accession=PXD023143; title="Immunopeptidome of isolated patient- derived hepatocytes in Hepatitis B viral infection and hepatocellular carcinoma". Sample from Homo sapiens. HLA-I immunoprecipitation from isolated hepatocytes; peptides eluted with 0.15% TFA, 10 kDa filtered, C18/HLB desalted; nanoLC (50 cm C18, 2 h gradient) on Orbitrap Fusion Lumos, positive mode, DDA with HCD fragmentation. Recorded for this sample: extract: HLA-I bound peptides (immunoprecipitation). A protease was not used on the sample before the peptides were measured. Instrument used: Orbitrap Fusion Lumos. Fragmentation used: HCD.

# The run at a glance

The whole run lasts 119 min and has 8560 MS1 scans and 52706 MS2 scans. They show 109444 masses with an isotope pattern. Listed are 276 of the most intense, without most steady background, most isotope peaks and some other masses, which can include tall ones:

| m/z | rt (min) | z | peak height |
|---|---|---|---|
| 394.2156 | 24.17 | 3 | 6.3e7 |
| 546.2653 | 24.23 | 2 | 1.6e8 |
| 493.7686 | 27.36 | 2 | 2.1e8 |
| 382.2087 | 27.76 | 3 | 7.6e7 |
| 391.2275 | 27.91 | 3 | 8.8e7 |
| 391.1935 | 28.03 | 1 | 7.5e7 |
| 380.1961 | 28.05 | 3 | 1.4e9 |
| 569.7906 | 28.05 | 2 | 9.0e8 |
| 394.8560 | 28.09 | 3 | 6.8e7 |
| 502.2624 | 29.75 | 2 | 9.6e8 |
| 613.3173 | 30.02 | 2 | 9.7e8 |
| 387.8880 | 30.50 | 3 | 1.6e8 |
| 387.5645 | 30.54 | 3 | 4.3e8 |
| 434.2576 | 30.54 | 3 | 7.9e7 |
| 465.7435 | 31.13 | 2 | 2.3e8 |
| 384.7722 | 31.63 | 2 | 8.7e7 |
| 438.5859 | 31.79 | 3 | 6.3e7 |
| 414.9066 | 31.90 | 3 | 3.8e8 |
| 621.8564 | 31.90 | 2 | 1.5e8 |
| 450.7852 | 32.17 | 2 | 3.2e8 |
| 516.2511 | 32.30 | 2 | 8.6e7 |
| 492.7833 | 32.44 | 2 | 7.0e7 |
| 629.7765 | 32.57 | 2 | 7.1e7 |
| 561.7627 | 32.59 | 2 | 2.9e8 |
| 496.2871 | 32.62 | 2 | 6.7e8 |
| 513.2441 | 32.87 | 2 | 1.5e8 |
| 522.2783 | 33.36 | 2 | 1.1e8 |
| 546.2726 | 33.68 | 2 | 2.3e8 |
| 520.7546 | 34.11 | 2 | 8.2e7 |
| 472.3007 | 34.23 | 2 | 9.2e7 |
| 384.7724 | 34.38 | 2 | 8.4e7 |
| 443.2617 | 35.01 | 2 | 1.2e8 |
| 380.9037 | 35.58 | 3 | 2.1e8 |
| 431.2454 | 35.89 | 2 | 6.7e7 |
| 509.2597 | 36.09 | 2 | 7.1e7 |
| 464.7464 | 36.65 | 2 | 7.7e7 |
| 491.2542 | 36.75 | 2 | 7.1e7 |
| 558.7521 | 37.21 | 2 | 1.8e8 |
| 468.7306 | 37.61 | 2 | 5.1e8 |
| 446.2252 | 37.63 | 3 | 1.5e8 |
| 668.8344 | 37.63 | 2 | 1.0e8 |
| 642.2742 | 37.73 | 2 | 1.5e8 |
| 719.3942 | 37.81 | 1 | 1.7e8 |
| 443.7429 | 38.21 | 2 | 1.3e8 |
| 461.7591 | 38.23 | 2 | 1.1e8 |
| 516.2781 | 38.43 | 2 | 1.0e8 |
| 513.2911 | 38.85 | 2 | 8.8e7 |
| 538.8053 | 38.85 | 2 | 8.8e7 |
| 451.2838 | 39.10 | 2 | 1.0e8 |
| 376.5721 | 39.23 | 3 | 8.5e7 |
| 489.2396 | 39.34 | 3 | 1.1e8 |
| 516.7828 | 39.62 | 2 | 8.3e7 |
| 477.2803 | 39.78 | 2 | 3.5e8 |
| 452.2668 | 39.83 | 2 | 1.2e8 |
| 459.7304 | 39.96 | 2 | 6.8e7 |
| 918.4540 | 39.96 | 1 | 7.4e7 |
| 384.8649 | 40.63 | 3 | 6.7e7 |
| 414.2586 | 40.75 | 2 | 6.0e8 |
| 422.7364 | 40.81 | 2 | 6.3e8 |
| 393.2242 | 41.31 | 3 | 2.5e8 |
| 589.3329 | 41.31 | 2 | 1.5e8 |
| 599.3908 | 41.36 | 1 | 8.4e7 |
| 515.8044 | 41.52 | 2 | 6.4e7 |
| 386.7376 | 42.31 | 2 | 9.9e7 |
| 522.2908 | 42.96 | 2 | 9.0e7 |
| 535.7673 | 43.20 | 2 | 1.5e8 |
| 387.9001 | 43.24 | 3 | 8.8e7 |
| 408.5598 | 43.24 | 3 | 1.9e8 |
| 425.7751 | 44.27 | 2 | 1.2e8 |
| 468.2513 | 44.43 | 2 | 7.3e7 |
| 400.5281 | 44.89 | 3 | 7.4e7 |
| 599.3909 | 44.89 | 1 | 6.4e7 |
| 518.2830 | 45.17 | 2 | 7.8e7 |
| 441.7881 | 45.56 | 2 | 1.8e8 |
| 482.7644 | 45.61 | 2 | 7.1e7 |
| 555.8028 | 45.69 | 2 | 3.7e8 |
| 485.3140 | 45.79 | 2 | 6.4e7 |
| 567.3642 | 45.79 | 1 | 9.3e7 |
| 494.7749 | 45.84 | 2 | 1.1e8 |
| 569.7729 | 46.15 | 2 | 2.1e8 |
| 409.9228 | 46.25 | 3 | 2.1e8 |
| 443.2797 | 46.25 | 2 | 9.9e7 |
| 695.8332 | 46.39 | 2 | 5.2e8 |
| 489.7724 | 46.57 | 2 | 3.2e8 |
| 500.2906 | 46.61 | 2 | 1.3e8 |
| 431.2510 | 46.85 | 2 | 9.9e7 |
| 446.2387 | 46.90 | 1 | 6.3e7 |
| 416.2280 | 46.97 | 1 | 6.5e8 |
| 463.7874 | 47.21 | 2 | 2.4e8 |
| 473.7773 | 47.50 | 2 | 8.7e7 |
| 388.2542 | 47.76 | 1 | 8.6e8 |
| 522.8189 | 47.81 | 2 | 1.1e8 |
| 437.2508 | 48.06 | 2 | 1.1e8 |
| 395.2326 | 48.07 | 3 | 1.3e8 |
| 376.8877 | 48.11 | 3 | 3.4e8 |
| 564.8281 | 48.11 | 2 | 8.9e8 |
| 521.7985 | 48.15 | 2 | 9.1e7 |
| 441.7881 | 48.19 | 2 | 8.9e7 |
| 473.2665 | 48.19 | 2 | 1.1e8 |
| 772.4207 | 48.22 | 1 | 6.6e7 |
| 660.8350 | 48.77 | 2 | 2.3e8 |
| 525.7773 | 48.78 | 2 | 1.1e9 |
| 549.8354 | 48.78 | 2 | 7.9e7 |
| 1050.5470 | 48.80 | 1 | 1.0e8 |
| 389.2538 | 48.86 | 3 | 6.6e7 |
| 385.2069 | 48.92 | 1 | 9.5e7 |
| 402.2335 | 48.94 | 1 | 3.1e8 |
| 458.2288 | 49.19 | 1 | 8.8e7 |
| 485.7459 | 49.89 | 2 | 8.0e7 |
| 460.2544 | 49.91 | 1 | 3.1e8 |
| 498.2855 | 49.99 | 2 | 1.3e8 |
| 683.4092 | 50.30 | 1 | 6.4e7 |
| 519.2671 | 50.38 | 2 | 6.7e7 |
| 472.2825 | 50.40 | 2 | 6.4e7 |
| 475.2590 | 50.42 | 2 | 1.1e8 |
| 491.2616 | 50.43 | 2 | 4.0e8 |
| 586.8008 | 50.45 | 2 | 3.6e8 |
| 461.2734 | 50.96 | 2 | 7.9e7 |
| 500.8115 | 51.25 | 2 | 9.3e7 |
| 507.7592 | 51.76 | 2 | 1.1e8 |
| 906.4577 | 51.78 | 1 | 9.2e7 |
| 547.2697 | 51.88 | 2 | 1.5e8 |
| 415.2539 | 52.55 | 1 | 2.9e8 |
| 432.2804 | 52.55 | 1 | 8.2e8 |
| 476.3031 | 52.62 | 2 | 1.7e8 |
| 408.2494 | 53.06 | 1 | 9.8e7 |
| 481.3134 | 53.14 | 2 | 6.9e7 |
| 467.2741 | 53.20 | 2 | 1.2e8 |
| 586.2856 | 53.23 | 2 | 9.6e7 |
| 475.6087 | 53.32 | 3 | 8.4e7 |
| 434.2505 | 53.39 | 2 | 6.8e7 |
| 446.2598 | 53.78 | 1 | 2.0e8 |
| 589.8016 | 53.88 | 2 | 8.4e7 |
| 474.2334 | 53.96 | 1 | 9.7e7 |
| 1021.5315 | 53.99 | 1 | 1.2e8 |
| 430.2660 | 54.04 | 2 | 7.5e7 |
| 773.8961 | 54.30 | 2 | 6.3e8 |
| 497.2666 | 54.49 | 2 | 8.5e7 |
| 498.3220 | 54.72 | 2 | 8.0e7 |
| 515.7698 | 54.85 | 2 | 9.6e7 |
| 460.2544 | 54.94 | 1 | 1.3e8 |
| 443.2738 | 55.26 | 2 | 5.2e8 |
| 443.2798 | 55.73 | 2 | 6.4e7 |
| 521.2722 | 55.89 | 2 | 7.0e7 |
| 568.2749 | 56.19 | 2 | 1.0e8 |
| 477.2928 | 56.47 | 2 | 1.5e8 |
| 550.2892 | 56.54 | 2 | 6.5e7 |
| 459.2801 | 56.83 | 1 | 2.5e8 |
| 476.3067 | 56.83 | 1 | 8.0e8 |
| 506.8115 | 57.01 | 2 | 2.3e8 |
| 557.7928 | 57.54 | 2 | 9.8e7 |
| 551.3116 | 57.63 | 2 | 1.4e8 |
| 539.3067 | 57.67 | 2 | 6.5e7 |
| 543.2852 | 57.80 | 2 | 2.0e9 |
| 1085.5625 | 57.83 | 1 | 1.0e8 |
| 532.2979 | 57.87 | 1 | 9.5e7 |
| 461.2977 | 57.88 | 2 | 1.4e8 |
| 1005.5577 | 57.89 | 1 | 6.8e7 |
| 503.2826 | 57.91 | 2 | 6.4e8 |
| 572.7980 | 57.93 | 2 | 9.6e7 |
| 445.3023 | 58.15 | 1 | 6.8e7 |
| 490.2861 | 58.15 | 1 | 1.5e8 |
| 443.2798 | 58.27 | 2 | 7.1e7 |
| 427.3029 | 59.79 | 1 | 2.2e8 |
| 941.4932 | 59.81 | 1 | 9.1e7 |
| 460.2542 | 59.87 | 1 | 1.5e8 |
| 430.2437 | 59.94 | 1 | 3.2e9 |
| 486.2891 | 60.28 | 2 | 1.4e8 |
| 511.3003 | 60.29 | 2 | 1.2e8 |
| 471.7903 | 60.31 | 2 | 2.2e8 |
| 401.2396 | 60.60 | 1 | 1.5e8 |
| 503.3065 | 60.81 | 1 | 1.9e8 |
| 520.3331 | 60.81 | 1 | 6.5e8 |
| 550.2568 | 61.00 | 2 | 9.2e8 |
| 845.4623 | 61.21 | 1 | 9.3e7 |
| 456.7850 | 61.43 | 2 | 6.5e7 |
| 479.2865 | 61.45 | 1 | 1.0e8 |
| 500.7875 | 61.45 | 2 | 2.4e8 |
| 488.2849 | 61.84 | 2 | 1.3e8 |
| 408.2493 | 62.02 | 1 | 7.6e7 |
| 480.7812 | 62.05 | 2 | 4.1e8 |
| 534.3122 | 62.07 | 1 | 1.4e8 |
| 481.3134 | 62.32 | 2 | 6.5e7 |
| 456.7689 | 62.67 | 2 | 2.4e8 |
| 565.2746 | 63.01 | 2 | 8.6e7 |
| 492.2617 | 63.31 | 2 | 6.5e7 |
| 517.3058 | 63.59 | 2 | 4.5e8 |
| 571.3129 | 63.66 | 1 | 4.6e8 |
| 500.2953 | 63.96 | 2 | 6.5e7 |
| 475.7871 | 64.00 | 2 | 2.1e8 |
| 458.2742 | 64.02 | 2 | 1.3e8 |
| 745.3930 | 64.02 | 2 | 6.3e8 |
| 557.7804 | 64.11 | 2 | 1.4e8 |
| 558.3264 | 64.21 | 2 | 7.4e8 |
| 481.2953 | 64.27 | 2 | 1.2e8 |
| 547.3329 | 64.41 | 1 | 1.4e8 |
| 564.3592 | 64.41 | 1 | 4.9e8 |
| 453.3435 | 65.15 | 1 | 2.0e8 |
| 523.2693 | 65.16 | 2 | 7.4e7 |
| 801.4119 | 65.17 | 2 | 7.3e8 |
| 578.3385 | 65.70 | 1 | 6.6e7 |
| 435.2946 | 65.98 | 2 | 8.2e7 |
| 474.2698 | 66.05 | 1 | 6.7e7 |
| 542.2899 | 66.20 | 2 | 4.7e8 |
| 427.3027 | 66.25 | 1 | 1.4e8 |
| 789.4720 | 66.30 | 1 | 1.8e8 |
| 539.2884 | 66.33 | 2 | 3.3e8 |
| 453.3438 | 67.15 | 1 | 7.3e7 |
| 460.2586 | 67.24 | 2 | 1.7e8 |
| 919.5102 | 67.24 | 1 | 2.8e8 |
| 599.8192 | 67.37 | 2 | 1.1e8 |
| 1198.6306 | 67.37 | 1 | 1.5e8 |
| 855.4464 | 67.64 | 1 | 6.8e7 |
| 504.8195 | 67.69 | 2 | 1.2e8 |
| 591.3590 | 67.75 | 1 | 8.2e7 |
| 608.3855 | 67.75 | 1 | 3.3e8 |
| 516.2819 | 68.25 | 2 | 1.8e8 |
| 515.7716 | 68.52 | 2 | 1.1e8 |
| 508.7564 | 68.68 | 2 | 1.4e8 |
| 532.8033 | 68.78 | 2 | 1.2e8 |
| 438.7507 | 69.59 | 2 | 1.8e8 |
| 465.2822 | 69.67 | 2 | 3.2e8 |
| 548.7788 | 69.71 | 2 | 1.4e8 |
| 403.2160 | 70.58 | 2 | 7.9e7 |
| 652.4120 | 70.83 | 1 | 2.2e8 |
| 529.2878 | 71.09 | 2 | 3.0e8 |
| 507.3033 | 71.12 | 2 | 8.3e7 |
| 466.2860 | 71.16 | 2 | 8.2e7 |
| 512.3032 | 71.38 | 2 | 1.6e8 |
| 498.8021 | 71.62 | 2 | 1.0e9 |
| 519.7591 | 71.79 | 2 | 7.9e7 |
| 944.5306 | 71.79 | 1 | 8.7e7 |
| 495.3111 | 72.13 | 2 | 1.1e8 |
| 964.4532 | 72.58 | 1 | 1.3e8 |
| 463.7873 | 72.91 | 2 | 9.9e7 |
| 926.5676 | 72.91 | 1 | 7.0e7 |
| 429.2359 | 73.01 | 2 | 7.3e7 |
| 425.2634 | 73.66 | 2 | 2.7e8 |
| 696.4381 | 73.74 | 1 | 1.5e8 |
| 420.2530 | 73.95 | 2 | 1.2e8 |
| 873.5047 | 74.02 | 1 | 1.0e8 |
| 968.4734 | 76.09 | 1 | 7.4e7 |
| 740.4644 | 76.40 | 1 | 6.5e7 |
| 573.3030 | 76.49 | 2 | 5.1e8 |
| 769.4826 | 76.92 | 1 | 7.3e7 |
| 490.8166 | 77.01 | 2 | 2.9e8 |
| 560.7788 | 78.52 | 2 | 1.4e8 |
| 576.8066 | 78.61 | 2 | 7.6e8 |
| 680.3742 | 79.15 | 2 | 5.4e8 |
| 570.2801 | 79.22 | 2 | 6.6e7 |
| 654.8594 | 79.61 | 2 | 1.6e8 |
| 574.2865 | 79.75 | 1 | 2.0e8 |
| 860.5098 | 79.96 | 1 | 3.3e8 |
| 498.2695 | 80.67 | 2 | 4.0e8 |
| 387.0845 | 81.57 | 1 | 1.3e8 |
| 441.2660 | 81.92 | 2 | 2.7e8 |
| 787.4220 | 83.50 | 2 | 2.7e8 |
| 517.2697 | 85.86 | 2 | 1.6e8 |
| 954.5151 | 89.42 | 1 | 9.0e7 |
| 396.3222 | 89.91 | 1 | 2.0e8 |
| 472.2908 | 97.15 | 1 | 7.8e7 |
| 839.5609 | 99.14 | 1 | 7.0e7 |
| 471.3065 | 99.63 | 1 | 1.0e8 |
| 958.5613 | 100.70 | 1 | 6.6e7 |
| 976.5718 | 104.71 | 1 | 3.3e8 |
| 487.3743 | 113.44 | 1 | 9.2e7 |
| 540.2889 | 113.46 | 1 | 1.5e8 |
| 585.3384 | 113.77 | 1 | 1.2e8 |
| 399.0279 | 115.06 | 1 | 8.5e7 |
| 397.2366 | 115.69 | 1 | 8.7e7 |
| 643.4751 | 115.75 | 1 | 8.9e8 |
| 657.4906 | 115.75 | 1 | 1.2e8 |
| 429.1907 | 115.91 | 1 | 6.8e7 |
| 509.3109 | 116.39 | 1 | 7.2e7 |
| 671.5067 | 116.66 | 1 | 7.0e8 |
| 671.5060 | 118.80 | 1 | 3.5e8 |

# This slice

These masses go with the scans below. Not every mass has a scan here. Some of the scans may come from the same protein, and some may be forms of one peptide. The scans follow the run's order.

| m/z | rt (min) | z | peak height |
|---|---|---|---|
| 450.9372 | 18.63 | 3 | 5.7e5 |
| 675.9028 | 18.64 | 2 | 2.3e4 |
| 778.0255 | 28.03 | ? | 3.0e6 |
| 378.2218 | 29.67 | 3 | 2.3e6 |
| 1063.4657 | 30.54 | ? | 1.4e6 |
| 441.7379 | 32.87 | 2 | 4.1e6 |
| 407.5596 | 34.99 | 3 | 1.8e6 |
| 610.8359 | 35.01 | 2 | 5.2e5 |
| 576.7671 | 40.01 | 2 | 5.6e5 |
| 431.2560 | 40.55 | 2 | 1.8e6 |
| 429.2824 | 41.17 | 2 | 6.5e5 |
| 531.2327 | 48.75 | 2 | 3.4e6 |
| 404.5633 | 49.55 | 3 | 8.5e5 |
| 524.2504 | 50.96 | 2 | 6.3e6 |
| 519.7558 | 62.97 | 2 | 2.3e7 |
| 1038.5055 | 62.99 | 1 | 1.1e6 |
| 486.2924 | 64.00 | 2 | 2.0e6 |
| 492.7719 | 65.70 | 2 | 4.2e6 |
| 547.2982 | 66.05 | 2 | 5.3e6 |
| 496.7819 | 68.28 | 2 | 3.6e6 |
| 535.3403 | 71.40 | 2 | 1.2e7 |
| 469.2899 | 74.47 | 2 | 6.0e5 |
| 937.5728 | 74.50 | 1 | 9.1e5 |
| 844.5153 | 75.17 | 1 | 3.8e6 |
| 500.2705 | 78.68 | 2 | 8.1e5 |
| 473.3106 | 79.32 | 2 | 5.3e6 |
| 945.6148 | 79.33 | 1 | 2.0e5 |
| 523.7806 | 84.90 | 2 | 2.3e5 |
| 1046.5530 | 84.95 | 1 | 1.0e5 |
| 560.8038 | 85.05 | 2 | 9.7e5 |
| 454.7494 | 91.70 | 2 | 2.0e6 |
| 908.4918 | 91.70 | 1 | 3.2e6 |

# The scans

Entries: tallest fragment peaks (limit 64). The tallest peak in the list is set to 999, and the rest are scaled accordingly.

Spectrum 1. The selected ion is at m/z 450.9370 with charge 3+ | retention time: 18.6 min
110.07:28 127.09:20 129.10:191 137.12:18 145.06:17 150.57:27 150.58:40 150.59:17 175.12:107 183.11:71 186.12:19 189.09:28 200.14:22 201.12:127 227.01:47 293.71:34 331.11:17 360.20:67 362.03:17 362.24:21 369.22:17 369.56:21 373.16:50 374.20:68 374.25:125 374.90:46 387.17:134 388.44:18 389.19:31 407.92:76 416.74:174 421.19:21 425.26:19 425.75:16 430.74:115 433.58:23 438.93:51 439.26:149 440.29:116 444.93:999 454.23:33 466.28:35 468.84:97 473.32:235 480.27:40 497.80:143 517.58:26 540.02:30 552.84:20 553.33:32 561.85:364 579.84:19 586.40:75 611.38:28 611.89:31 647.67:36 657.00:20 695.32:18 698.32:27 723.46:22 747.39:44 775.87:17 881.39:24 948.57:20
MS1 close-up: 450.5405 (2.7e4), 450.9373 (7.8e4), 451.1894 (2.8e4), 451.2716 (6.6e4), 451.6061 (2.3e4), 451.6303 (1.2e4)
Identified fragments:
* 444.93 = parent-H2O+++
* 561.85 = y9++
* 473.32 = y4
* 497.80 = y8++
* 201.12 = a2
* 374.25 = y3
* 440.29 = y7++
* 430.74 = b7-H2O++
* 175.12 = y1
* 407.92 = y10+++
* 586.40 = y5
* 374.20 = b6-H2O++
* 374.90 = y9+++
* 747.39 = b6-H2O
* 480.27 = b8-H2O++
* 293.71 = y5++
* 454.23 = b4-H2O
* 553.33 = y9-NH3++
* 611.89 = y10++ isotope
* 110.07 = imm H
* 611.38 = y10++
* 723.46 = y6
* 200.14 = internal AK
* 362.24 = y6++
* 552.84 = y9-H2O++
* 579.84 = b10-H2O++
Peptide candidates: {"EVKDRHLVAKR": "99%"}
Source protein: Glycerol-3-phosphate acyltransferase 4 (GPAT4, Q86UL3)

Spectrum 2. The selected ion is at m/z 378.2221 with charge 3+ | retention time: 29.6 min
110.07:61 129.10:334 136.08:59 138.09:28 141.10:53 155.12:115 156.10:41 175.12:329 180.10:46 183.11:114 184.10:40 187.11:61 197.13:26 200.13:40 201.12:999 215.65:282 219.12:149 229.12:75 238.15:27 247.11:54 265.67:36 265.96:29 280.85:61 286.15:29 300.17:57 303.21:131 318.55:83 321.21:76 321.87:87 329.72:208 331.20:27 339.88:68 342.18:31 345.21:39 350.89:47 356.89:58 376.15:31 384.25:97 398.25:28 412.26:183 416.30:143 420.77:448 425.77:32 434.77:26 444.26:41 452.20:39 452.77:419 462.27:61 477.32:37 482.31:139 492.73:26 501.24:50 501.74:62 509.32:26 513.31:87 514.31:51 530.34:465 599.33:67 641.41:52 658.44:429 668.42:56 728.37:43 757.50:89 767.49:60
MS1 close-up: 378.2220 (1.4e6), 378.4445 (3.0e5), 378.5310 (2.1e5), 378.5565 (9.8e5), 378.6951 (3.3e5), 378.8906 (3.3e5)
Identified fragments:
* 201.12 = a2
* 530.34 = y4
* 420.77 = y7-CH4SO++
* 658.44 = y5
* 452.77 = y7++
* 175.12 = y1
* 329.72 = y5++
* 219.12 = internal M(ox)V-CO
* 416.30 = y3
* 303.21 = y2
* 757.50 = y6
* 513.31 = y4-NH3
* 321.21 = y5-NH3++
* 229.12 = b2
* 339.88 = y8+++
* 356.89 = parent-CH4SO+++
* 247.11 = internal M(ox)V
* 641.41 = y5-NH3
* 444.26 = y7-NH3++
* 477.32 = y8-CH4SO++
* 265.67 = y4++
* 376.15 = b3
* 509.32 = y8++
Peptide candidates: {"DLM(ox)VKNIKR": "99%"}
Source protein: Polyglutamylase complex subunit TTLL1 (TTLL1, O95922)

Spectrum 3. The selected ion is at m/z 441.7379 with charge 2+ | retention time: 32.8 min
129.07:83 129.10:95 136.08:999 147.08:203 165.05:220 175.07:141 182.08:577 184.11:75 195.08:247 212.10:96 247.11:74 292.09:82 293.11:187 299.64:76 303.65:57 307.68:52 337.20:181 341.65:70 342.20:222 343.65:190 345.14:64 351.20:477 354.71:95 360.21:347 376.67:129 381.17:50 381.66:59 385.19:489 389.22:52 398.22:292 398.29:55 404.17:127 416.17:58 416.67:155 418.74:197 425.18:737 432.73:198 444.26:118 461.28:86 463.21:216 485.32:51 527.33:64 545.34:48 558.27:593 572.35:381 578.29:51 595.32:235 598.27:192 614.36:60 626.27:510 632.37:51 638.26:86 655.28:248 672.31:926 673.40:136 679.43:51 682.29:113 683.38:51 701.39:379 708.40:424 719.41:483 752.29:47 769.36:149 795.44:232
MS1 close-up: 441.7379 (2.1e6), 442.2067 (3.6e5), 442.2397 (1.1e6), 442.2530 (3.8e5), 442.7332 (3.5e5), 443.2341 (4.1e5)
Identified fragments:
* 136.08 = imm Y
* 182.08 = y1
* 351.20 = b6++
* 708.40 = y5
* 572.35 = b5
* 701.39 = b6
* 398.22 = y6++
* 595.32 = y4
* 795.44 = y6
* 342.20 = b6-H2O++
* 147.08 = a2
* 432.73 = parent-H2O++
* 293.11 = y2-H2O
* 175.07 = b2
* 673.40 = a6
* 444.26 = b4
* 354.71 = y5++
* 527.33 = internal IRKE
* 398.29 = internal IRK
* 389.22 = y6-H2O++
* 578.29 = y4-NH3
* 683.38 = b6-H2O
* 485.32 = internal SIRK
Peptide candidates: {"SSIRKEY": "90%"}

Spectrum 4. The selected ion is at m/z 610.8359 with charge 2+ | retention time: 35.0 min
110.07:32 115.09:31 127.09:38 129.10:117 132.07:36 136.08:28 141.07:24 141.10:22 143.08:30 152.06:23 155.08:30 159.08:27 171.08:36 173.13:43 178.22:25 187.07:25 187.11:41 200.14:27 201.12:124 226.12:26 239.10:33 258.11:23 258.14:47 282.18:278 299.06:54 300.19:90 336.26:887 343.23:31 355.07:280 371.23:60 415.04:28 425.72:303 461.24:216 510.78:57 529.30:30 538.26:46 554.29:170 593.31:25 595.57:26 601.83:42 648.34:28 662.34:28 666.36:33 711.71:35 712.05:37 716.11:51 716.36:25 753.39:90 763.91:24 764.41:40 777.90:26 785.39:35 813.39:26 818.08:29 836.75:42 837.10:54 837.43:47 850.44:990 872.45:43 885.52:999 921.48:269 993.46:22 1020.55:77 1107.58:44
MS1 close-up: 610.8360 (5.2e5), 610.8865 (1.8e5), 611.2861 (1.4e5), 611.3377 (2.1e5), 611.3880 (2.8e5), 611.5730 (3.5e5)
Identified fragments:
* 850.44 = y7
* 425.72 = y7++
* 282.18 = b3-H2O
* 921.48 = y8
* 461.24 = y8++
* 554.29 = y10++
* 201.12 = b2
* 753.39 = y6
* 300.19 = b3
* 1020.55 = y9
* 371.23 = b4
* 510.78 = y9++
* 258.14 = internal SVA
* 538.26 = y4
* 1107.58 = y10
* 173.13 = a2
* 601.83 = parent-H2O++
* 187.11 = internal SV
* 666.36 = y5
* 343.23 = a4
* 136.08 = imm Y
* 648.34 = y5-H2O
* 200.14 = internal KA
Peptide candidates: {"LSVAPSKAREY": "98%"}
Source protein: MICOS complex subunit MIC13 (MICOS13, Q5XKP0)

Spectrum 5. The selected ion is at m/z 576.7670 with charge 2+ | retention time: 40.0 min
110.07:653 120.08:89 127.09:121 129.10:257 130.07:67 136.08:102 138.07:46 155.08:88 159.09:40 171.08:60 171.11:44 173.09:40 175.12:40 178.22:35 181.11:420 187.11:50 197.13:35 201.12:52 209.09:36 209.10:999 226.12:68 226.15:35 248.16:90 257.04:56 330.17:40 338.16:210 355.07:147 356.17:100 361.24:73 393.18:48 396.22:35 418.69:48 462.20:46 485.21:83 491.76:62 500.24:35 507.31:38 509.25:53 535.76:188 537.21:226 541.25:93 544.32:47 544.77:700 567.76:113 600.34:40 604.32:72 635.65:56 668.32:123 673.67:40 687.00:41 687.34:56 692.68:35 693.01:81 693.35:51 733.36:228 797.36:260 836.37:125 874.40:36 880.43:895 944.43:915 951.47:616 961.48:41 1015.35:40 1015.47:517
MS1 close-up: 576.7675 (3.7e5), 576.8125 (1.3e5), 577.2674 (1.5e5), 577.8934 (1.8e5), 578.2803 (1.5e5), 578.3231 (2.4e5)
Identified fragments:
* 209.10 = b2
* 944.43 = y7
* 880.43 = y7-CH4SO
* 544.77 = parent-CH4SO++
* 110.07 = imm H
* 951.47 = y8-CH4SO
* 1015.47 = y8
* 181.11 = a2
* 797.36 = y6
* 733.36 = y6-CH4SO
* 338.16 = b3-H2O
* 668.32 = y5
* 567.76 = parent-H2O++
* 356.17 = b3
* 120.08 = imm F
* 485.21 = b4
* 604.32 = y5-CH4SO
Peptide candidates: {"HAFEFM(ox)QRA": "99%"}
Source protein: NELL2-interacting cell ontogeny regulator 1 (NICOL1, Q5BLP8)

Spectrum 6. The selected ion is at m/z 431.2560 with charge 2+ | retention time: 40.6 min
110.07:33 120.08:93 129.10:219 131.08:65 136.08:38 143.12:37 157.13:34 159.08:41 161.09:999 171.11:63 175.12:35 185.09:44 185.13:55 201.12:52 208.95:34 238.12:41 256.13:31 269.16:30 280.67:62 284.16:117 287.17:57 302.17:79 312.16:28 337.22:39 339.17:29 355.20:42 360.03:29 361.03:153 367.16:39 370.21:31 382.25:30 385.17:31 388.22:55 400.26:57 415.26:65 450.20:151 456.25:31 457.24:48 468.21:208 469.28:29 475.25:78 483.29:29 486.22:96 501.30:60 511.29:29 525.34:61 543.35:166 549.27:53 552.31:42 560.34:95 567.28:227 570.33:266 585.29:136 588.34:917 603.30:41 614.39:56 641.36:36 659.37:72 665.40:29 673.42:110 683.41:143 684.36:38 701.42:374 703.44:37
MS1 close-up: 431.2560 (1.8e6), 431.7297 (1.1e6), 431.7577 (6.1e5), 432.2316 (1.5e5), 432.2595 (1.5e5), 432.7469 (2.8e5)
Identified fragments:
* 161.09 = y2
* 588.34 = b6
* 701.42 = b7
* 570.33 = b6-H2O
* 683.41 = b7-H2O
* 284.16 = internal TSL-H2O
* 673.42 = a7
* 560.34 = a6
* 302.17 = internal TSL
* 475.25 = b5
* 131.08 = a2
* 415.26 = internal TSLI
* 287.17 = b3
* 185.13 = internal IA
* 388.22 = b4
* 201.12 = internal SL
* 457.24 = b5-H2O
* 159.08 = b2
* 703.44 = y7
* 157.13 = internal IA-CO
* 370.21 = b4-H2O
* 269.16 = b3-H2O
Peptide candidates: {"SAKTSLIAA": "99%"}
Source protein: G protein-regulated inducer of neurite outgrowth 3 (GPRIN3, Q6ZVF9)

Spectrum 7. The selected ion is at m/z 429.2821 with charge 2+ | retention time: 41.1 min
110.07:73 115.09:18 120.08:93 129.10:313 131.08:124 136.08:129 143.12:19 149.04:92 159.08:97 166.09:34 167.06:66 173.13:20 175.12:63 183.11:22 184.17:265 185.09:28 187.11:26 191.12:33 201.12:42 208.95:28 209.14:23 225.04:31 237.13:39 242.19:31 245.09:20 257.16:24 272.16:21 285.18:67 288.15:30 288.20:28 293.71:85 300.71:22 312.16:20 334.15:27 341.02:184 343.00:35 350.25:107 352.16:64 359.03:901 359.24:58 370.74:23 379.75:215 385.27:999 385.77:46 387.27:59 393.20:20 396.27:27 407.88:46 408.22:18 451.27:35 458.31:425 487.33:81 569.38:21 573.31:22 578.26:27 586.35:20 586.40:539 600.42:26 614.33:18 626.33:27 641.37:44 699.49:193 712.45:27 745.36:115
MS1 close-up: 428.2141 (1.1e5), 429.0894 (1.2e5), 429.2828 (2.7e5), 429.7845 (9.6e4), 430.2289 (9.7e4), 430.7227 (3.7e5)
Identified fragments:
* 586.40 = y5
* 458.31 = y4
* 699.49 = y6
* 131.08 = a2
* 350.25 = y6++
* 159.08 = b2
* 293.71 = y5++
* 387.27 = y3
* 385.77 = y7++
* 257.16 = y2-NH3
* 370.74 = b7++
* 569.38 = y5-NH3
* 272.16 = b3
Peptide candidates: {"SAIKALRV": "99%"}
Source protein: Anaphase-promoting complex subunit 2 (ANAPC2, Q9UJX6)

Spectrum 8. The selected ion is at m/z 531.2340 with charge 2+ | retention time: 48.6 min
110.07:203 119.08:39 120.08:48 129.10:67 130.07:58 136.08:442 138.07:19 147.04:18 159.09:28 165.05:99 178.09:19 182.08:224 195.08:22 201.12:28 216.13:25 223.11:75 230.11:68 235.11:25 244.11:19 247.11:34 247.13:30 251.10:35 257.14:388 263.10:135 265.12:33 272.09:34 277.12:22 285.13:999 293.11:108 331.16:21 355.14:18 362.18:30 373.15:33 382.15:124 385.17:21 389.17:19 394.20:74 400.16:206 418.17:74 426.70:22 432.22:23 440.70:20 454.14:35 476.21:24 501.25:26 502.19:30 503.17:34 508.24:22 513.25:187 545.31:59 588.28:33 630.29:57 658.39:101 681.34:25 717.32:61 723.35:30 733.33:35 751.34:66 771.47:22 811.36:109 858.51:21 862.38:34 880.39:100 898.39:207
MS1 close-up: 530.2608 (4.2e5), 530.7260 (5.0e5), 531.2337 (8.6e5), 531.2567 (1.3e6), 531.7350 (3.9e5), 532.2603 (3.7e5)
Identified fragments:
* 136.08 = imm Y
* 182.08 = y1
* 898.39 = y7
* 811.36 = y6
* 293.11 = y2-H2O
* 880.39 = b7
* 223.11 = a2
* 751.34 = b6
* 251.10 = b2
* 733.33 = b6-H2O
* 862.38 = b7-H2O
* 373.15 = internal EGW
* 362.18 = b3-NH3
* 502.19 = internal EGWE
* 723.35 = a6
* 159.09 = imm W
* 501.25 = internal KEGW
* 508.24 = b4
* 440.70 = b7++
* 355.14 = internal EGW-H2O
Peptide candidates: {"YSKEGWEY": "99%"}
Source protein: MICOS complex subunit MIC13 (MICOS13, Q5XKP0)

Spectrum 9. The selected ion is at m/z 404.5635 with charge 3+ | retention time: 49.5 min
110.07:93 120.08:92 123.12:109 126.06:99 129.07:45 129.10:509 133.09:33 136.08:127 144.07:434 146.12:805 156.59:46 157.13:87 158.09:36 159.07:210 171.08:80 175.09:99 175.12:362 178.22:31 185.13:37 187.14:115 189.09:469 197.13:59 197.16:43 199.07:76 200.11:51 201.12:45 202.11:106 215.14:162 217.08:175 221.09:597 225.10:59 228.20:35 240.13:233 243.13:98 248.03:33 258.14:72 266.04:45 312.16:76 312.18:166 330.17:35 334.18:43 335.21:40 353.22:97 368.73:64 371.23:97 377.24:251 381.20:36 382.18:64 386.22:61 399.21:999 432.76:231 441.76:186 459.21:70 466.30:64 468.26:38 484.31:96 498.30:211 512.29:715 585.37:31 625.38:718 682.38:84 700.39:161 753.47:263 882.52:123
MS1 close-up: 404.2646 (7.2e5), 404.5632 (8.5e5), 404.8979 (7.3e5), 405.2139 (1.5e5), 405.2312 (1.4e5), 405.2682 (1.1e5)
Identified fragments:
* 399.21 = y3
* 625.38 = y5
* 512.29 = y4
* 189.09 = a2
* 175.12 = y1
* 753.47 = y6
* 377.24 = y6++
* 240.13 = internal EK-H2O
* 432.76 = y7-H2O++
* 498.30 = y8++
* 441.76 = y7++
* 217.08 = b2
* 312.18 = y2
* 215.14 = internal TL
* 700.39 = b6
* 882.52 = y7
* 187.14 = internal TL-CO
* 243.13 = internal LE
* 353.22 = internal LEK-H2O
* 371.23 = internal LEK
* 484.31 = internal LEKL
* 110.07 = imm H
* 682.38 = b6-H2O
* 312.16 = b3-H2O
* 199.07 = b2-H2O
* 258.14 = internal EK
* 459.21 = b4
* 382.18 = y3-NH3
* 368.73 = y6-NH3++
* 197.13 = internal TL-H2O
* 225.10 = internal SH
* 200.11 = y3++
* 156.59 = y2++
* 201.12 = internal IS
* 158.09 = y1-NH3
* 381.20 = y3-H2O
* 330.17 = b3
Peptide candidates: {"DTLEKLISHR": "99%"}
Source protein: Mitogen-activated protein kinase kinase kinase kinase 2 (MAP4K2, Q12851)

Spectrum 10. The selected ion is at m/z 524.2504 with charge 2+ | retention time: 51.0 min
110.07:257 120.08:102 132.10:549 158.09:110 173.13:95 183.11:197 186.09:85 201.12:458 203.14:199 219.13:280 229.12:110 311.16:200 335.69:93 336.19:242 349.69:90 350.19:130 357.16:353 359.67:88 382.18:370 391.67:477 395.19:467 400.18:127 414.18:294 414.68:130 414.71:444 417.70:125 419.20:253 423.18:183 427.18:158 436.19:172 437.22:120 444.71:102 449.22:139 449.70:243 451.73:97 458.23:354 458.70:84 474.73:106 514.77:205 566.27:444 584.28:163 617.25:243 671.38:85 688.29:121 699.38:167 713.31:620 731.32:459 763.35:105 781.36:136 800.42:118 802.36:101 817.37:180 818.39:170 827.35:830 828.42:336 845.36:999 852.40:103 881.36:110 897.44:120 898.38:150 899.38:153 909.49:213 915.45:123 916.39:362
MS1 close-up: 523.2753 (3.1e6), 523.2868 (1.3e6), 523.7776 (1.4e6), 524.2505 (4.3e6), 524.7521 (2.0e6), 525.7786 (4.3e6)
Identified fragments:
* 845.36 = b7
* 827.35 = b7-H2O
* 713.31 = b6-H2O
* 132.10 = y1
* 731.32 = b6
* 201.12 = a2
* 566.27 = b5-H2O
* 916.39 = b8
* 357.16 = b6-H2O++
* 414.18 = b7-H2O++
* 110.07 = imm H
* 419.20 = b4-H2O
* 449.70 = b8-H2O++
* 203.14 = y2
* 423.18 = b7++
* 817.37 = a7
* 584.28 = b5
* 899.38 = b8-NH3
* 898.38 = b8-H2O
* 781.36 = b7-CH4SO
* 414.68 = b7-NH3++
* 437.22 = b4
* 158.09 = internal NA-CO
* 229.12 = b2
* 852.40 = b8-CH4SO
* 120.08 = imm F
* 802.36 = y7-NH3
* 186.09 = internal NA
* 458.70 = b8++
Peptide candidates: {"EVAHFM(ox)NAL": "99%"}
Source protein: 5'-nucleotidase (NT5E, P21589)

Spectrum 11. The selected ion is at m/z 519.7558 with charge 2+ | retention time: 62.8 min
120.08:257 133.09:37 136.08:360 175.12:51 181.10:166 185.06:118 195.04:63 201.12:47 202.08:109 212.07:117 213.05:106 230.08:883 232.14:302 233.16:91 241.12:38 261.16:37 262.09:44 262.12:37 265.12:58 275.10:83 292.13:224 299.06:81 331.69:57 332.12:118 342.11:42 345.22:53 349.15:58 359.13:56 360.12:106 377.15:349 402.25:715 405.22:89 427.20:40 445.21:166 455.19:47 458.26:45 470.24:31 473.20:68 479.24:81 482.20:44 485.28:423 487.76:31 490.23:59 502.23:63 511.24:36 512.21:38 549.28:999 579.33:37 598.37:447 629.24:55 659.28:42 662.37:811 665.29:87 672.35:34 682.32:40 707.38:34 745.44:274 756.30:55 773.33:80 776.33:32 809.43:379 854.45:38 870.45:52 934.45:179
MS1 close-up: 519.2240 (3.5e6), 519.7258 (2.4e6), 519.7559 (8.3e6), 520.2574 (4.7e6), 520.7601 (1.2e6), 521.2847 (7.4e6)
Identified fragments:
* 549.28 = y5
* 230.08 = b2
* 662.37 = y6
* 402.25 = y4
* 598.37 = y6-CH4SO
* 485.28 = y5-CH4SO
* 809.43 = y7
* 377.15 = b3
* 232.14 = y2
* 745.44 = y7-CH4SO
* 120.08 = imm F
* 212.07 = b2-H2O
* 202.08 = a2
* 213.05 = b2-NH3
* 360.12 = b3-NH3
* 233.16 = internal FL-CO
* 405.22 = y7++
* 473.20 = b4-NH3
* 490.23 = b4
* 349.15 = a3
* 331.69 = y6++
* 359.13 = b3-H2O
* 345.22 = y3
* 175.12 = y1
* 262.12 = internal NF
* 261.16 = internal FL
* 511.24 = parent-NH3++
* 487.76 = parent-CH4SO++
Peptide candidates: {"DNFLM(ox)GIGR": "99%"}
Source protein: Casein kinase I isoform alpha (CSNK1A1, P48729)

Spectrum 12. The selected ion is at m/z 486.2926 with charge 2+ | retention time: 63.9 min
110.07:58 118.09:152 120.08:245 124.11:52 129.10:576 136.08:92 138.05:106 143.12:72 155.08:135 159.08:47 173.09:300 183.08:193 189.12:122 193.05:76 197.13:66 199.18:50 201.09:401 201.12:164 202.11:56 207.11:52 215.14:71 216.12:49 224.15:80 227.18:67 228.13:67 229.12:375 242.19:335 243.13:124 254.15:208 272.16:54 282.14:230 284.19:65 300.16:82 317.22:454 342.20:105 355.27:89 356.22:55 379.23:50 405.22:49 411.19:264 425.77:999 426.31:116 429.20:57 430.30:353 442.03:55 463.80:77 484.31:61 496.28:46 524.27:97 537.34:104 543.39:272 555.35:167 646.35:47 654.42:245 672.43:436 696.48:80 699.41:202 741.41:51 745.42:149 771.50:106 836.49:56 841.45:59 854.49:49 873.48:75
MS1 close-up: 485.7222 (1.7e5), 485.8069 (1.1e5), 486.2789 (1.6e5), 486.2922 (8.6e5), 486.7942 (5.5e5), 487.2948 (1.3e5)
Identified fragments:
* 317.22 = y3
* 672.43 = y6
* 201.09 = b2
* 430.30 = y4
* 173.09 = a2
* 543.39 = y5
* 411.19 = b4-H2O
* 654.42 = y6-H2O
* 282.14 = b3-H2O
* 183.08 = b2-H2O
* 118.09 = y1
* 189.12 = y2
* 426.31 = internal ILKA
* 771.50 = y7
* 342.20 = internal VEI
* 524.27 = b5-H2O
* 355.27 = internal ILK
* 300.16 = b3
* 484.31 = internal EILK
* 429.20 = b4
* 836.49 = b8-H2O
* 356.22 = internal EIL
* 272.16 = a3
* 854.49 = b8
Peptide candidates: {"EAVEILKAV": "99%"}
Source protein: InaD-like protein (PATJ, Q8NI35)

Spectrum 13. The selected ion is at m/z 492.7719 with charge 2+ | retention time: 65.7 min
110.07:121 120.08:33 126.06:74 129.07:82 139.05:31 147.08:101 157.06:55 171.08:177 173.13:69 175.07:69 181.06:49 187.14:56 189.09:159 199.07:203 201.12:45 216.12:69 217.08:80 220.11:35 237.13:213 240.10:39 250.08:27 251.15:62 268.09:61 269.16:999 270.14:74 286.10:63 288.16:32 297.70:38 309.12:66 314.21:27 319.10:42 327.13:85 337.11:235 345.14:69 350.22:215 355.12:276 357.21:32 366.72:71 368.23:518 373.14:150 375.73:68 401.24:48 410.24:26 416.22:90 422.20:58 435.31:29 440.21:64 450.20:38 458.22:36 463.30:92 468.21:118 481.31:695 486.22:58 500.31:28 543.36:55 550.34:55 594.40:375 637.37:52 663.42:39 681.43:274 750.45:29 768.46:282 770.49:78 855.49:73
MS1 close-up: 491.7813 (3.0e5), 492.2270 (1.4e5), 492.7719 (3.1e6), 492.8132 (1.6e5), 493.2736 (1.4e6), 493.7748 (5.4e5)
Identified fragments:
* 269.16 = y2
* 481.31 = y4
* 368.23 = y3
* 594.40 = y5
* 768.46 = y7
* 681.43 = y6
* 350.22 = y3-H2O
* 237.13 = internal VH
* 199.07 = b2-H2O
* 189.09 = a2
* 373.14 = b4-H2O
* 110.07 = imm H
* 147.08 = internal SS-CO
* 463.30 = y4-H2O
* 217.08 = b2
* 270.14 = internal SSL-H2O
* 855.49 = y8
* 175.07 = internal SS
* 173.13 = internal SL-CO
* 375.73 = y7-H2O++
* 286.10 = b3-H2O
* 251.15 = y2-H2O
* 486.22 = b5-H2O
* 157.06 = internal SS-H2O
* 401.24 = internal SSLI
* 201.12 = internal SL
* 663.42 = y6-H2O
* 297.70 = y5++
* 288.16 = internal SSL
* 750.45 = y7-H2O
* 314.21 = internal SLI
Peptide candidates: {"ESSSLIVHL": "99%"}
Source protein: Zinc finger protein 606 (ZNF606, Q8WXB4)

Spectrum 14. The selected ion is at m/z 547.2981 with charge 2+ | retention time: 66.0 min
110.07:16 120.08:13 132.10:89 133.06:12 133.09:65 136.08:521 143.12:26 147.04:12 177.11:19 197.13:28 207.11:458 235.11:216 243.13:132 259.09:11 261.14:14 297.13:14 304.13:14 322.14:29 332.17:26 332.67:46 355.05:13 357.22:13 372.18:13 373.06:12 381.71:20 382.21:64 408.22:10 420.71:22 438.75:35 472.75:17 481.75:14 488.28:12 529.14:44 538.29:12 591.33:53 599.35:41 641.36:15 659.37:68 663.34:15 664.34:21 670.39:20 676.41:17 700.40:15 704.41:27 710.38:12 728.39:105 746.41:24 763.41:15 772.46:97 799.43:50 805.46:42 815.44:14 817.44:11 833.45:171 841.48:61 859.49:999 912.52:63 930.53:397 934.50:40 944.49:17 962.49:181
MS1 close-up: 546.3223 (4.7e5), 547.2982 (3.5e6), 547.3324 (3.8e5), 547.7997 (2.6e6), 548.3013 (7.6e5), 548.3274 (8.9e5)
Identified fragments:
* 859.49 = y7
* 136.08 = imm Y
* 207.11 = a2
* 930.53 = y8
* 235.11 = b2
* 962.49 = b8
* 833.45 = b7
* 243.13 = y2-H2O
* 772.46 = y6
* 132.10 = y1
* 659.37 = y5
* 912.52 = y8-H2O
* 841.48 = y7-H2O
* 591.33 = b5
* 805.46 = a7
* 934.50 = a8
* 322.14 = b3
* 704.41 = b6
* 676.41 = a6
* 944.49 = b8-H2O
* 472.75 = b8-H2O++
* 641.36 = y5-H2O
* 261.14 = y2
* 481.75 = b8++
* 815.44 = b7-H2O
* 304.13 = b3-H2O
* 372.18 = y3-H2O
* 357.22 = internal SLR
* 538.29 = parent-H2O++
* 259.09 = internal EE
* 408.22 = b7-H2O++
Peptide candidates: {"YASLRIEEL": "99%"}
Source protein: Anaphase-promoting complex subunit 2 (ANAPC2, Q9UJX6)

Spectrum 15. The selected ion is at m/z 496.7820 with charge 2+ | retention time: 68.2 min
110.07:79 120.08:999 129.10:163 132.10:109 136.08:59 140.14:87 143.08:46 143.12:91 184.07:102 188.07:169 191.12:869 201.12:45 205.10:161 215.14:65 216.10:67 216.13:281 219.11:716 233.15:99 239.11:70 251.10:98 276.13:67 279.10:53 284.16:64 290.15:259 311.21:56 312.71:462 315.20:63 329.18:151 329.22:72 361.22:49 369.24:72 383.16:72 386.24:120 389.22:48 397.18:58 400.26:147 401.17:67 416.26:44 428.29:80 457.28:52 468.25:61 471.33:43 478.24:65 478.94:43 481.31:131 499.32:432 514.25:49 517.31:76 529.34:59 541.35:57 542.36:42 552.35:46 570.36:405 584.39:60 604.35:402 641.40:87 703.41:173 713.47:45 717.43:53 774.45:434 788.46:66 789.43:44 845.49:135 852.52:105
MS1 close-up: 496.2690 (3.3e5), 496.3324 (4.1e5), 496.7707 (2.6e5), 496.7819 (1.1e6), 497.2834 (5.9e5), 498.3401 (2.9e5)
Identified fragments:
* 120.08 = imm F
* 191.12 = a2
* 219.11 = b2
* 774.45 = y7
* 604.35 = b6
* 216.13 = internal SK
* 290.15 = b3
* 703.41 = y6
* 205.10 = y1
* 329.18 = internal AAVS
* 400.26 = internal SKIA
* 845.49 = y8
* 386.24 = internal AVSK
* 428.29 = internal VSKI
* 517.31 = y4
* 329.22 = internal SKI
* 276.13 = y2
* 788.46 = b8
* 315.20 = internal VSK
* 311.21 = internal SKI-H2O
* 717.43 = b7
* 361.22 = a4
* 389.22 = b4
* 143.08 = internal AA
Peptide candidates: {"FAAVSKIAW": "99%"}
Source protein: Carboxypeptidase B2 (CPB2, Q96IY4)

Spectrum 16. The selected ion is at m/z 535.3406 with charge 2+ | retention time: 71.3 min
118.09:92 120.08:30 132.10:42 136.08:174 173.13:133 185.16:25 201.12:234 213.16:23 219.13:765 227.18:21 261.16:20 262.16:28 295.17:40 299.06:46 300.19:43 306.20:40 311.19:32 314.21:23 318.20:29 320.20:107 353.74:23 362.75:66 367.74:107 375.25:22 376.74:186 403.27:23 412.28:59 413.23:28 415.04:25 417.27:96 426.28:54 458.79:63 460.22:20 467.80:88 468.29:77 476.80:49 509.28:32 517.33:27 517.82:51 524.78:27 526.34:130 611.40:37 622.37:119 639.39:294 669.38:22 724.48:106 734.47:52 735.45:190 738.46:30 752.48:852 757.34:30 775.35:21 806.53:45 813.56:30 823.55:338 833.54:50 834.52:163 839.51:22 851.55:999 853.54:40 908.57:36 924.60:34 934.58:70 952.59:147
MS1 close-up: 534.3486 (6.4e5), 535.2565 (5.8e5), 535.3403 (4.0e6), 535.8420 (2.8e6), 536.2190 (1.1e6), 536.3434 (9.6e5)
Identified fragments:
* 851.55 = b7
* 752.48 = b6
* 219.13 = y2
* 823.55 = a7
* 639.39 = b5
* 201.12 = y2-H2O
* 735.45 = b6-NH3
* 376.74 = b6++
* 834.52 = b7-NH3
* 952.59 = b8
* 526.34 = parent-H2O++
* 622.37 = b5-NH3
* 367.74 = b6-H2O++
* 320.20 = b5++
* 724.48 = a6
* 417.27 = b7-H2O++
* 118.09 = y1
* 467.80 = b8-H2O++
* 468.29 = b8-NH3++
* 934.58 = b8-H2O
* 426.28 = b7++
* 734.47 = b6-H2O
* 833.54 = b7-H2O
* 476.80 = b8++
* 300.19 = y3-H2O
* 611.40 = a5
* 924.60 = a8
* 509.28 = b4-NH3
* 311.19 = b5-H2O++
* 813.56 = y7
* 318.20 = y3
* 413.23 = b3
* 185.16 = internal LV-CO
* 213.16 = internal LV
* 314.21 = internal LVT
* 227.18 = internal LL
Peptide candidates: {"QQRLLLVTV": "99%"}
Source protein: Probable E3 ubiquitin-protein ligase HERC1 (HERC1, Q15751)

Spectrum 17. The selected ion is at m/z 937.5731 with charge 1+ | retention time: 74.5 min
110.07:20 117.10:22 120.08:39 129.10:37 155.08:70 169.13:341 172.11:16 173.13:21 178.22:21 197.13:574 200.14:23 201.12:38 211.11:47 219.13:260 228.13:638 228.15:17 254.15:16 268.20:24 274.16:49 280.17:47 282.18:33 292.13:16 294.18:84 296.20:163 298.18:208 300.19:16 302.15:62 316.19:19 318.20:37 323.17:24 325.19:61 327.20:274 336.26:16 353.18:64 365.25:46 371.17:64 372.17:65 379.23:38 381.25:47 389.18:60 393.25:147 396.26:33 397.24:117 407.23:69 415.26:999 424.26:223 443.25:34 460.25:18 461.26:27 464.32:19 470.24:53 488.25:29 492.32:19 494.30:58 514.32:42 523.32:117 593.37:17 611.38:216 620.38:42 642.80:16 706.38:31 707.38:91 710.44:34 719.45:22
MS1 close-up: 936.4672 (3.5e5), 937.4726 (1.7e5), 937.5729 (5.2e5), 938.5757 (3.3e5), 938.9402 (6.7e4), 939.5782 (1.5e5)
Identified fragments:
* 415.26 = y4
* 228.13 = b2
* 197.13 = internal VP
* 169.13 = internal VP-CO
* 327.20 = b3
* 219.13 = y2
* 424.26 = b4
* 611.38 = y6
* 298.18 = internal PVT
* 296.20 = internal VPV
* 393.25 = internal VPVP
* 397.24 = y4-H2O
* 523.32 = b5
* 294.18 = internal PVP
* 407.23 = b4-NH3
* 325.19 = internal QVP
* 494.30 = internal PVPVT
* 280.17 = internal PVT-H2O
* 514.32 = y5
* 620.38 = b6
* 201.12 = y2-H2O
* 318.20 = y3
* 710.44 = y7
* 396.26 = a4
* 200.14 = a2
* 719.45 = b7
* 593.37 = y6-H2O
* 300.19 = y3-H2O
Peptide candidates: {"VQVPVPVTV": "99%"}
Source protein: Transcriptional repressor CTCF (CTCF, P49711)

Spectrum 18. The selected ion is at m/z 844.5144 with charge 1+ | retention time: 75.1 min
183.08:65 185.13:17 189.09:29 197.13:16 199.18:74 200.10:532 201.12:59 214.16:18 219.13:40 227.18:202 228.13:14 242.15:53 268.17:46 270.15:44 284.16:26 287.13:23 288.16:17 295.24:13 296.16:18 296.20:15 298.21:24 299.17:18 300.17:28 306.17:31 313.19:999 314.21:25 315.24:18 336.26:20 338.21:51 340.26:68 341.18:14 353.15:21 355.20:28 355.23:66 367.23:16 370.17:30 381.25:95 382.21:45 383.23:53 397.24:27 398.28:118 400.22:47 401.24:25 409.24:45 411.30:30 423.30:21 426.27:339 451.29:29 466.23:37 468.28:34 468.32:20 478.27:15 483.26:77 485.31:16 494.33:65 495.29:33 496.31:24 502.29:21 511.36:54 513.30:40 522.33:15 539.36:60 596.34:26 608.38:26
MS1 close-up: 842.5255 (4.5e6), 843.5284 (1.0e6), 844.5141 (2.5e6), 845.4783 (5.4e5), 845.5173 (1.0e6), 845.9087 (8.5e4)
Identified fragments:
* 313.19 = b4
* 200.10 = b3
* 426.27 = b5
* 227.18 = internal LL
* 398.28 = a5
* 199.18 = internal LL-CO
* 340.26 = internal LLL
* 539.36 = b6
* 201.12 = y2-H2O
* 511.36 = a6
* 219.13 = y2
* 306.17 = y3
* 411.30 = internal ALLL
* 608.38 = b7-H2O
* 314.21 = internal LLS
* 401.24 = y4-H2O
* 298.21 = internal ALL
* 185.13 = internal AL
* 288.16 = y3-H2O
* 296.20 = internal LLS-H2O
Peptide candidates: {"GAALLLSSI": "45%", "IQALISTV": "20%", "LAQLLSLS": "20%", "LQALLSSL": "15%"}
More than one sequence is compatible with the scan.
Source protein: Collagen alpha-1(XII) chain (COL12A1, Q99715), if the peptide is right

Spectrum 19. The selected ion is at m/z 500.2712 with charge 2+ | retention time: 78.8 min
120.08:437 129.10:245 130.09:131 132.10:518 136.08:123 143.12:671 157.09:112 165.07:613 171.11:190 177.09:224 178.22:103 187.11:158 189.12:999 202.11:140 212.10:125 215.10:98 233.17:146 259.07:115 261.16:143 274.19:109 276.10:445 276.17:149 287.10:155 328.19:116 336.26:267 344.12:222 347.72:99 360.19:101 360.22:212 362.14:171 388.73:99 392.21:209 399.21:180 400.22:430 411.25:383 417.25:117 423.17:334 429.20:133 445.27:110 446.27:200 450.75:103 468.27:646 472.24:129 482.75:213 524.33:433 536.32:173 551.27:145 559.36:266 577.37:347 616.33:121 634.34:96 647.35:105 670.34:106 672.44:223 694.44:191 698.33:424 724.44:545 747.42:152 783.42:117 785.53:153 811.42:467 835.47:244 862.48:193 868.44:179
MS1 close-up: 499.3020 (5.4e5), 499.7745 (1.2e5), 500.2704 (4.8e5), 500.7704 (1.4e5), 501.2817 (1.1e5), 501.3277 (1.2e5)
Identified fragments:
* 189.12 = y2
* 468.27 = parent-CH4SO++
* 724.44 = y6
* 132.10 = y1
* 811.42 = b6
* 276.10 = b2
* 120.08 = imm F
* 698.33 = b5
* 577.37 = y5
* 423.17 = b3
* 835.47 = y7-NH3
* 171.11 = y2-H2O
* 868.44 = b7
* 536.32 = internal FKFL
* 747.42 = b6-CH4SO
* 551.27 = b4
* 212.10 = b2-CH4SO
* 783.42 = a6
* 259.07 = b2-NH3
* 670.34 = a5
* 634.34 = b5-CH4SO
Peptide candidates: {"M(ox)QFKFLGI": "99%"}
Source protein: Probable E3 ubiquitin-protein ligase HERC1 (HERC1, Q15751)

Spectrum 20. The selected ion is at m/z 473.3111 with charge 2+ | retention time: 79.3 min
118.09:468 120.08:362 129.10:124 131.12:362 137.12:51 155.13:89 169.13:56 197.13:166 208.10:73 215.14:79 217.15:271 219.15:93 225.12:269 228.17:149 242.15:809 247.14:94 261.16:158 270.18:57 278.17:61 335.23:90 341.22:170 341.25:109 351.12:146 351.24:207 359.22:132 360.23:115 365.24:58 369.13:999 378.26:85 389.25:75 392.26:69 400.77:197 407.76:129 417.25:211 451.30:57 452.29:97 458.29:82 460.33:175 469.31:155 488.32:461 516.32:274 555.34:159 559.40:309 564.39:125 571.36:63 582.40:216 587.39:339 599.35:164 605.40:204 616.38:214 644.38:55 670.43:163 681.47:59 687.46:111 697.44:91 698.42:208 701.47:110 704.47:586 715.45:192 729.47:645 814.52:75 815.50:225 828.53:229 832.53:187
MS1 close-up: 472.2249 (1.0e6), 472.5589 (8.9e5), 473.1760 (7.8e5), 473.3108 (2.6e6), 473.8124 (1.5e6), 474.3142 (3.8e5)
Identified fragments:
* 242.15 = b2
* 729.47 = b6
* 704.47 = y6
* 118.09 = y1
* 488.32 = internal VKLF
* 120.08 = imm F
* 217.15 = y2
* 225.12 = b2-NH3
* 828.53 = b7
* 815.50 = y7-NH3
* 582.40 = b5
* 605.40 = y5
* 832.53 = y7
* 341.22 = b3
* 261.16 = internal LF
* 469.31 = b4
* 228.17 = internal VK
* 564.39 = b5-H2O
* 360.23 = internal LFV
* 701.47 = a6
* 341.25 = internal VKL
* 452.29 = b4-NH3
* 247.14 = internal FV
* 219.15 = internal FV-CO
* 389.25 = internal KLF
* 365.24 = b6++
* 451.30 = b4-H2O
Peptide candidates: {"IQVKLFVV": "99%"}
Source protein: 5'-3' exonuclease PLD3 (PLD3, Q8IV08)

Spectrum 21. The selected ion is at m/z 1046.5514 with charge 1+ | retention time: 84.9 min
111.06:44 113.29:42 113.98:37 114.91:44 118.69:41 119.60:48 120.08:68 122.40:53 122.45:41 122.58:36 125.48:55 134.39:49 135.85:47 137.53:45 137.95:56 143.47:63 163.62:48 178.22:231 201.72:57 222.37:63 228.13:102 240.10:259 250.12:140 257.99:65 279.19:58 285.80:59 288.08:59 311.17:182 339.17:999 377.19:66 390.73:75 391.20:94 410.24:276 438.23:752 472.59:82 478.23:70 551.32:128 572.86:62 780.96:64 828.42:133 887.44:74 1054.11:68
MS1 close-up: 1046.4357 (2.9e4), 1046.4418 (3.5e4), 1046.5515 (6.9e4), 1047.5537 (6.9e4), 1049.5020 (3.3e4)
Identified fragments:
* 339.17 = b3
* 438.23 = b4
* 410.24 = a4
* 240.10 = b2
* 311.17 = a3
* 828.42 = b7
* 551.32 = b5
* 228.13 = internal QV
* 391.20 = internal INY
* 478.23 = y4-H2O
Peptide candidates: {"(pyro)-QQVVINYSI": "90%"}
Source protein: Ena/VASP-like protein (EVL, Q9UI08)

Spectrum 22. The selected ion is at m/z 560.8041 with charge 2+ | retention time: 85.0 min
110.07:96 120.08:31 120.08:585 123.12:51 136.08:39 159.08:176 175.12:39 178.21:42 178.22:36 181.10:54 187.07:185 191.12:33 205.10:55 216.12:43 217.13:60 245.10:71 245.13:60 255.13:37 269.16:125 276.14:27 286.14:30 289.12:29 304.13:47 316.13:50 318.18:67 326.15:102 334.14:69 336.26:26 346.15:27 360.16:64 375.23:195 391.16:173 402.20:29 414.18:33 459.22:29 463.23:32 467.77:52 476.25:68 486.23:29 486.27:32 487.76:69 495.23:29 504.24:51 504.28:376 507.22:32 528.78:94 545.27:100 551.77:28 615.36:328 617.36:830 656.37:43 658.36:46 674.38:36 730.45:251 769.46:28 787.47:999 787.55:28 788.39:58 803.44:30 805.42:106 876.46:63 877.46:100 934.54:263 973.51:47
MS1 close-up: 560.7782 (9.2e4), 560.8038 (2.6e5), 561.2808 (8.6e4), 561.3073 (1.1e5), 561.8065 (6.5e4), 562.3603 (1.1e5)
Identified fragments:
* 787.47 = y7
* 617.36 = y5
* 120.08 = imm F
* 504.28 = y4
* 934.54 = y8
* 730.45 = y6
* 375.23 = y3
* 187.07 = b2
* 159.08 = a2
* 391.16 = b4
* 334.14 = b3
* 476.25 = a5
* 318.18 = internal FGL
* 205.10 = internal FG
* 467.77 = y8++
* 504.24 = b5
* 316.13 = b3-H2O
* 486.27 = y4-H2O
* 486.23 = b5-H2O
* 769.46 = y7-H2O
* 276.14 = internal AFG
Peptide candidates: {"DAFGLLESRL": "99%"}
Source protein: Anaphase-promoting complex subunit 2 (ANAPC2, Q9UJX6)
Looks chimeric with: M(ox)PAFIFEHI, charge 2, m/z 560.78; its peaks: b2 245.10, y2 269.16, y4 545.27, y5 658.36, y6 805.42, y7 876.46

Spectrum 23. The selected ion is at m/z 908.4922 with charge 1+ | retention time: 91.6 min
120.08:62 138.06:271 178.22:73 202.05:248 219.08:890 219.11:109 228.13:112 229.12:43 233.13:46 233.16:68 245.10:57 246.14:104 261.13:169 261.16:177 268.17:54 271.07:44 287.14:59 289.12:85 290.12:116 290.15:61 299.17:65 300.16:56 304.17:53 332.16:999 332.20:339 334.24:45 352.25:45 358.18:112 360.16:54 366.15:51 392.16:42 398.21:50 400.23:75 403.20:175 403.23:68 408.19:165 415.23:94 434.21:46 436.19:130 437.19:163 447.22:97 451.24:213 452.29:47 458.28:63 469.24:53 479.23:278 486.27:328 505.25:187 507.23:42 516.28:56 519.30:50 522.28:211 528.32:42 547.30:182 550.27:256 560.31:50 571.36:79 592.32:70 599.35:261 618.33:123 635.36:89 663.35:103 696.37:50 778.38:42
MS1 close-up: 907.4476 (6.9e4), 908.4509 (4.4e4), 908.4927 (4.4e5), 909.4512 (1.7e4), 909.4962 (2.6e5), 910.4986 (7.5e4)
Identified fragments:
* 332.16 = b3
* 219.08 = b2
* 332.20 = internal LFA
* 486.27 = b5-CH4SO
* 479.23 = b4
* 599.35 = b6-CH4SO
* 550.27 = b5
* 451.24 = a4
* 522.28 = a5
* 408.19 = internal M(ox)LF
* 228.13 = y2-H2O
* 246.14 = y2
* 663.35 = b6
* 415.23 = b4-CH4SO
* 635.36 = a6
* 299.17 = internal ALN
* 120.08 = imm F
* 268.17 = b3-CH4SO
* 304.17 = a3
* 560.31 = y5-NH3
Peptide candidates: {"AM(ox)LFALNI": "90%"}
Source protein: Ena/VASP-like protein (EVL, Q9UI08)

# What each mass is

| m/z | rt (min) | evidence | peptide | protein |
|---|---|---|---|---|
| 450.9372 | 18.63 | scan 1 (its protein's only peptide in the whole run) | EVKDRHLVAKR | GPAT4 (rests on one peptide) |
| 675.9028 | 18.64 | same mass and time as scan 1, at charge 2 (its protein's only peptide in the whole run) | EVKDRHLVAKR | GPAT4 (rests on one peptide) |
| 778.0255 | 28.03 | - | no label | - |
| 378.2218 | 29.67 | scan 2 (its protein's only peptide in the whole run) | DLM(ox)VKNIKR | TTLL1 (rests on one peptide) |
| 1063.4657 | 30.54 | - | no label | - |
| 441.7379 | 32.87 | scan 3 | SSIRKEY | - |
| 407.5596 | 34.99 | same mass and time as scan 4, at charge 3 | LSVAPSKAREY | MICOS13 |
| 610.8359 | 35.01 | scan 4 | LSVAPSKAREY | MICOS13 |
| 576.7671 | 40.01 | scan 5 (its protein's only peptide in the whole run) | HAFEFM(ox)QRA | NICOL1 (rests on one peptide) |
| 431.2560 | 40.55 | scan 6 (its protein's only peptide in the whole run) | SAKTSLIAA | GPRIN3 (rests on one peptide) |
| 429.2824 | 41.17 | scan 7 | SAIKALRV | ANAPC2 |
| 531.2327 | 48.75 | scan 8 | YSKEGWEY | MICOS13 |
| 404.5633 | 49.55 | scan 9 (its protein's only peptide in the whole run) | DTLEKLISHR | MAP4K2 (rests on one peptide) |
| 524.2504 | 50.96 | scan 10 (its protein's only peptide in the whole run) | EVAHFM(ox)NAL | NT5E (rests on one peptide) |
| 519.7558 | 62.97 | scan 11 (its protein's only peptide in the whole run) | DNFLM(ox)GIGR | CSNK1A1 (rests on one peptide) |
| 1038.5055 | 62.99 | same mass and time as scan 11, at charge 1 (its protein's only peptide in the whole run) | DNFLM(ox)GIGR | CSNK1A1 (rests on one peptide) |
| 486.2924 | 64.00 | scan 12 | EAVEILKAV | PATJ |
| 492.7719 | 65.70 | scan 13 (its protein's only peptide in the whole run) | ESSSLIVHL | ZNF606 (rests on one peptide) |
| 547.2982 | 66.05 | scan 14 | YASLRIEEL | ANAPC2 |
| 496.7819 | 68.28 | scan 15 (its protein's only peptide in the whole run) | FAAVSKIAW | CPB2 (rests on one peptide) |
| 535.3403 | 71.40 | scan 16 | QQRLLLVTV | HERC1 |
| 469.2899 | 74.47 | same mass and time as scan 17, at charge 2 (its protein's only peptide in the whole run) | VQVPVPVTV | CTCF (rests on one peptide) |
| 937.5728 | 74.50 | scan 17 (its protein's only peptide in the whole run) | VQVPVPVTV | CTCF (rests on one peptide) |
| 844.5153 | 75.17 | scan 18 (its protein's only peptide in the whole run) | GAALLLSSI (only a guess) | COL12A1, if the peptide is right (rests on one peptide) |
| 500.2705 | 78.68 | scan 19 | M(ox)QFKFLGI | HERC1 |
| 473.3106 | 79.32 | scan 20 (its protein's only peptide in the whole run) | IQVKLFVV | PLD3 (rests on one peptide) |
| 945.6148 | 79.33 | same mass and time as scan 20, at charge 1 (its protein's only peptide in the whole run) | IQVKLFVV | PLD3 (rests on one peptide) |
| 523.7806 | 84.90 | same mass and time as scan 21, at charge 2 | (pyro)-QQVVINYSI | EVL |
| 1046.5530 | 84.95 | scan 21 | (pyro)-QQVVINYSI | EVL |
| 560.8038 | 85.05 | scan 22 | DAFGLLESRL | ANAPC2 |
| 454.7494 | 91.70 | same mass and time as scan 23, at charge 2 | AM(ox)LFALNI | EVL |
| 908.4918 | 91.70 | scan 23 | AM(ox)LFALNI | EVL |

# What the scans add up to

- Scans 4 and 8: 2 peptides of MICOS complex subunit MIC13 (MICOS13, Q5XKP0). These scans cover residues 95-112 of its 118 residues.
- Scans 7, 14 and 22: 3 peptides of Anaphase-promoting complex subunit 2 (ANAPC2, Q9UJX6). These scans cover residues 113-122, 336-344 and 402-409 of its 822 residues.
- Scans 16 and 19: 2 peptides of Probable E3 ubiquitin-protein ligase HERC1 (HERC1, Q15751). These scans cover residues 1750-1758 and 4577-4584 of its 4861 residues.
- Scans 21 and 23: 2 peptides of Ena/VASP-like protein (EVL, Q9UI08). These scans cover residues 57-65 and 104-111 of its 416 residues.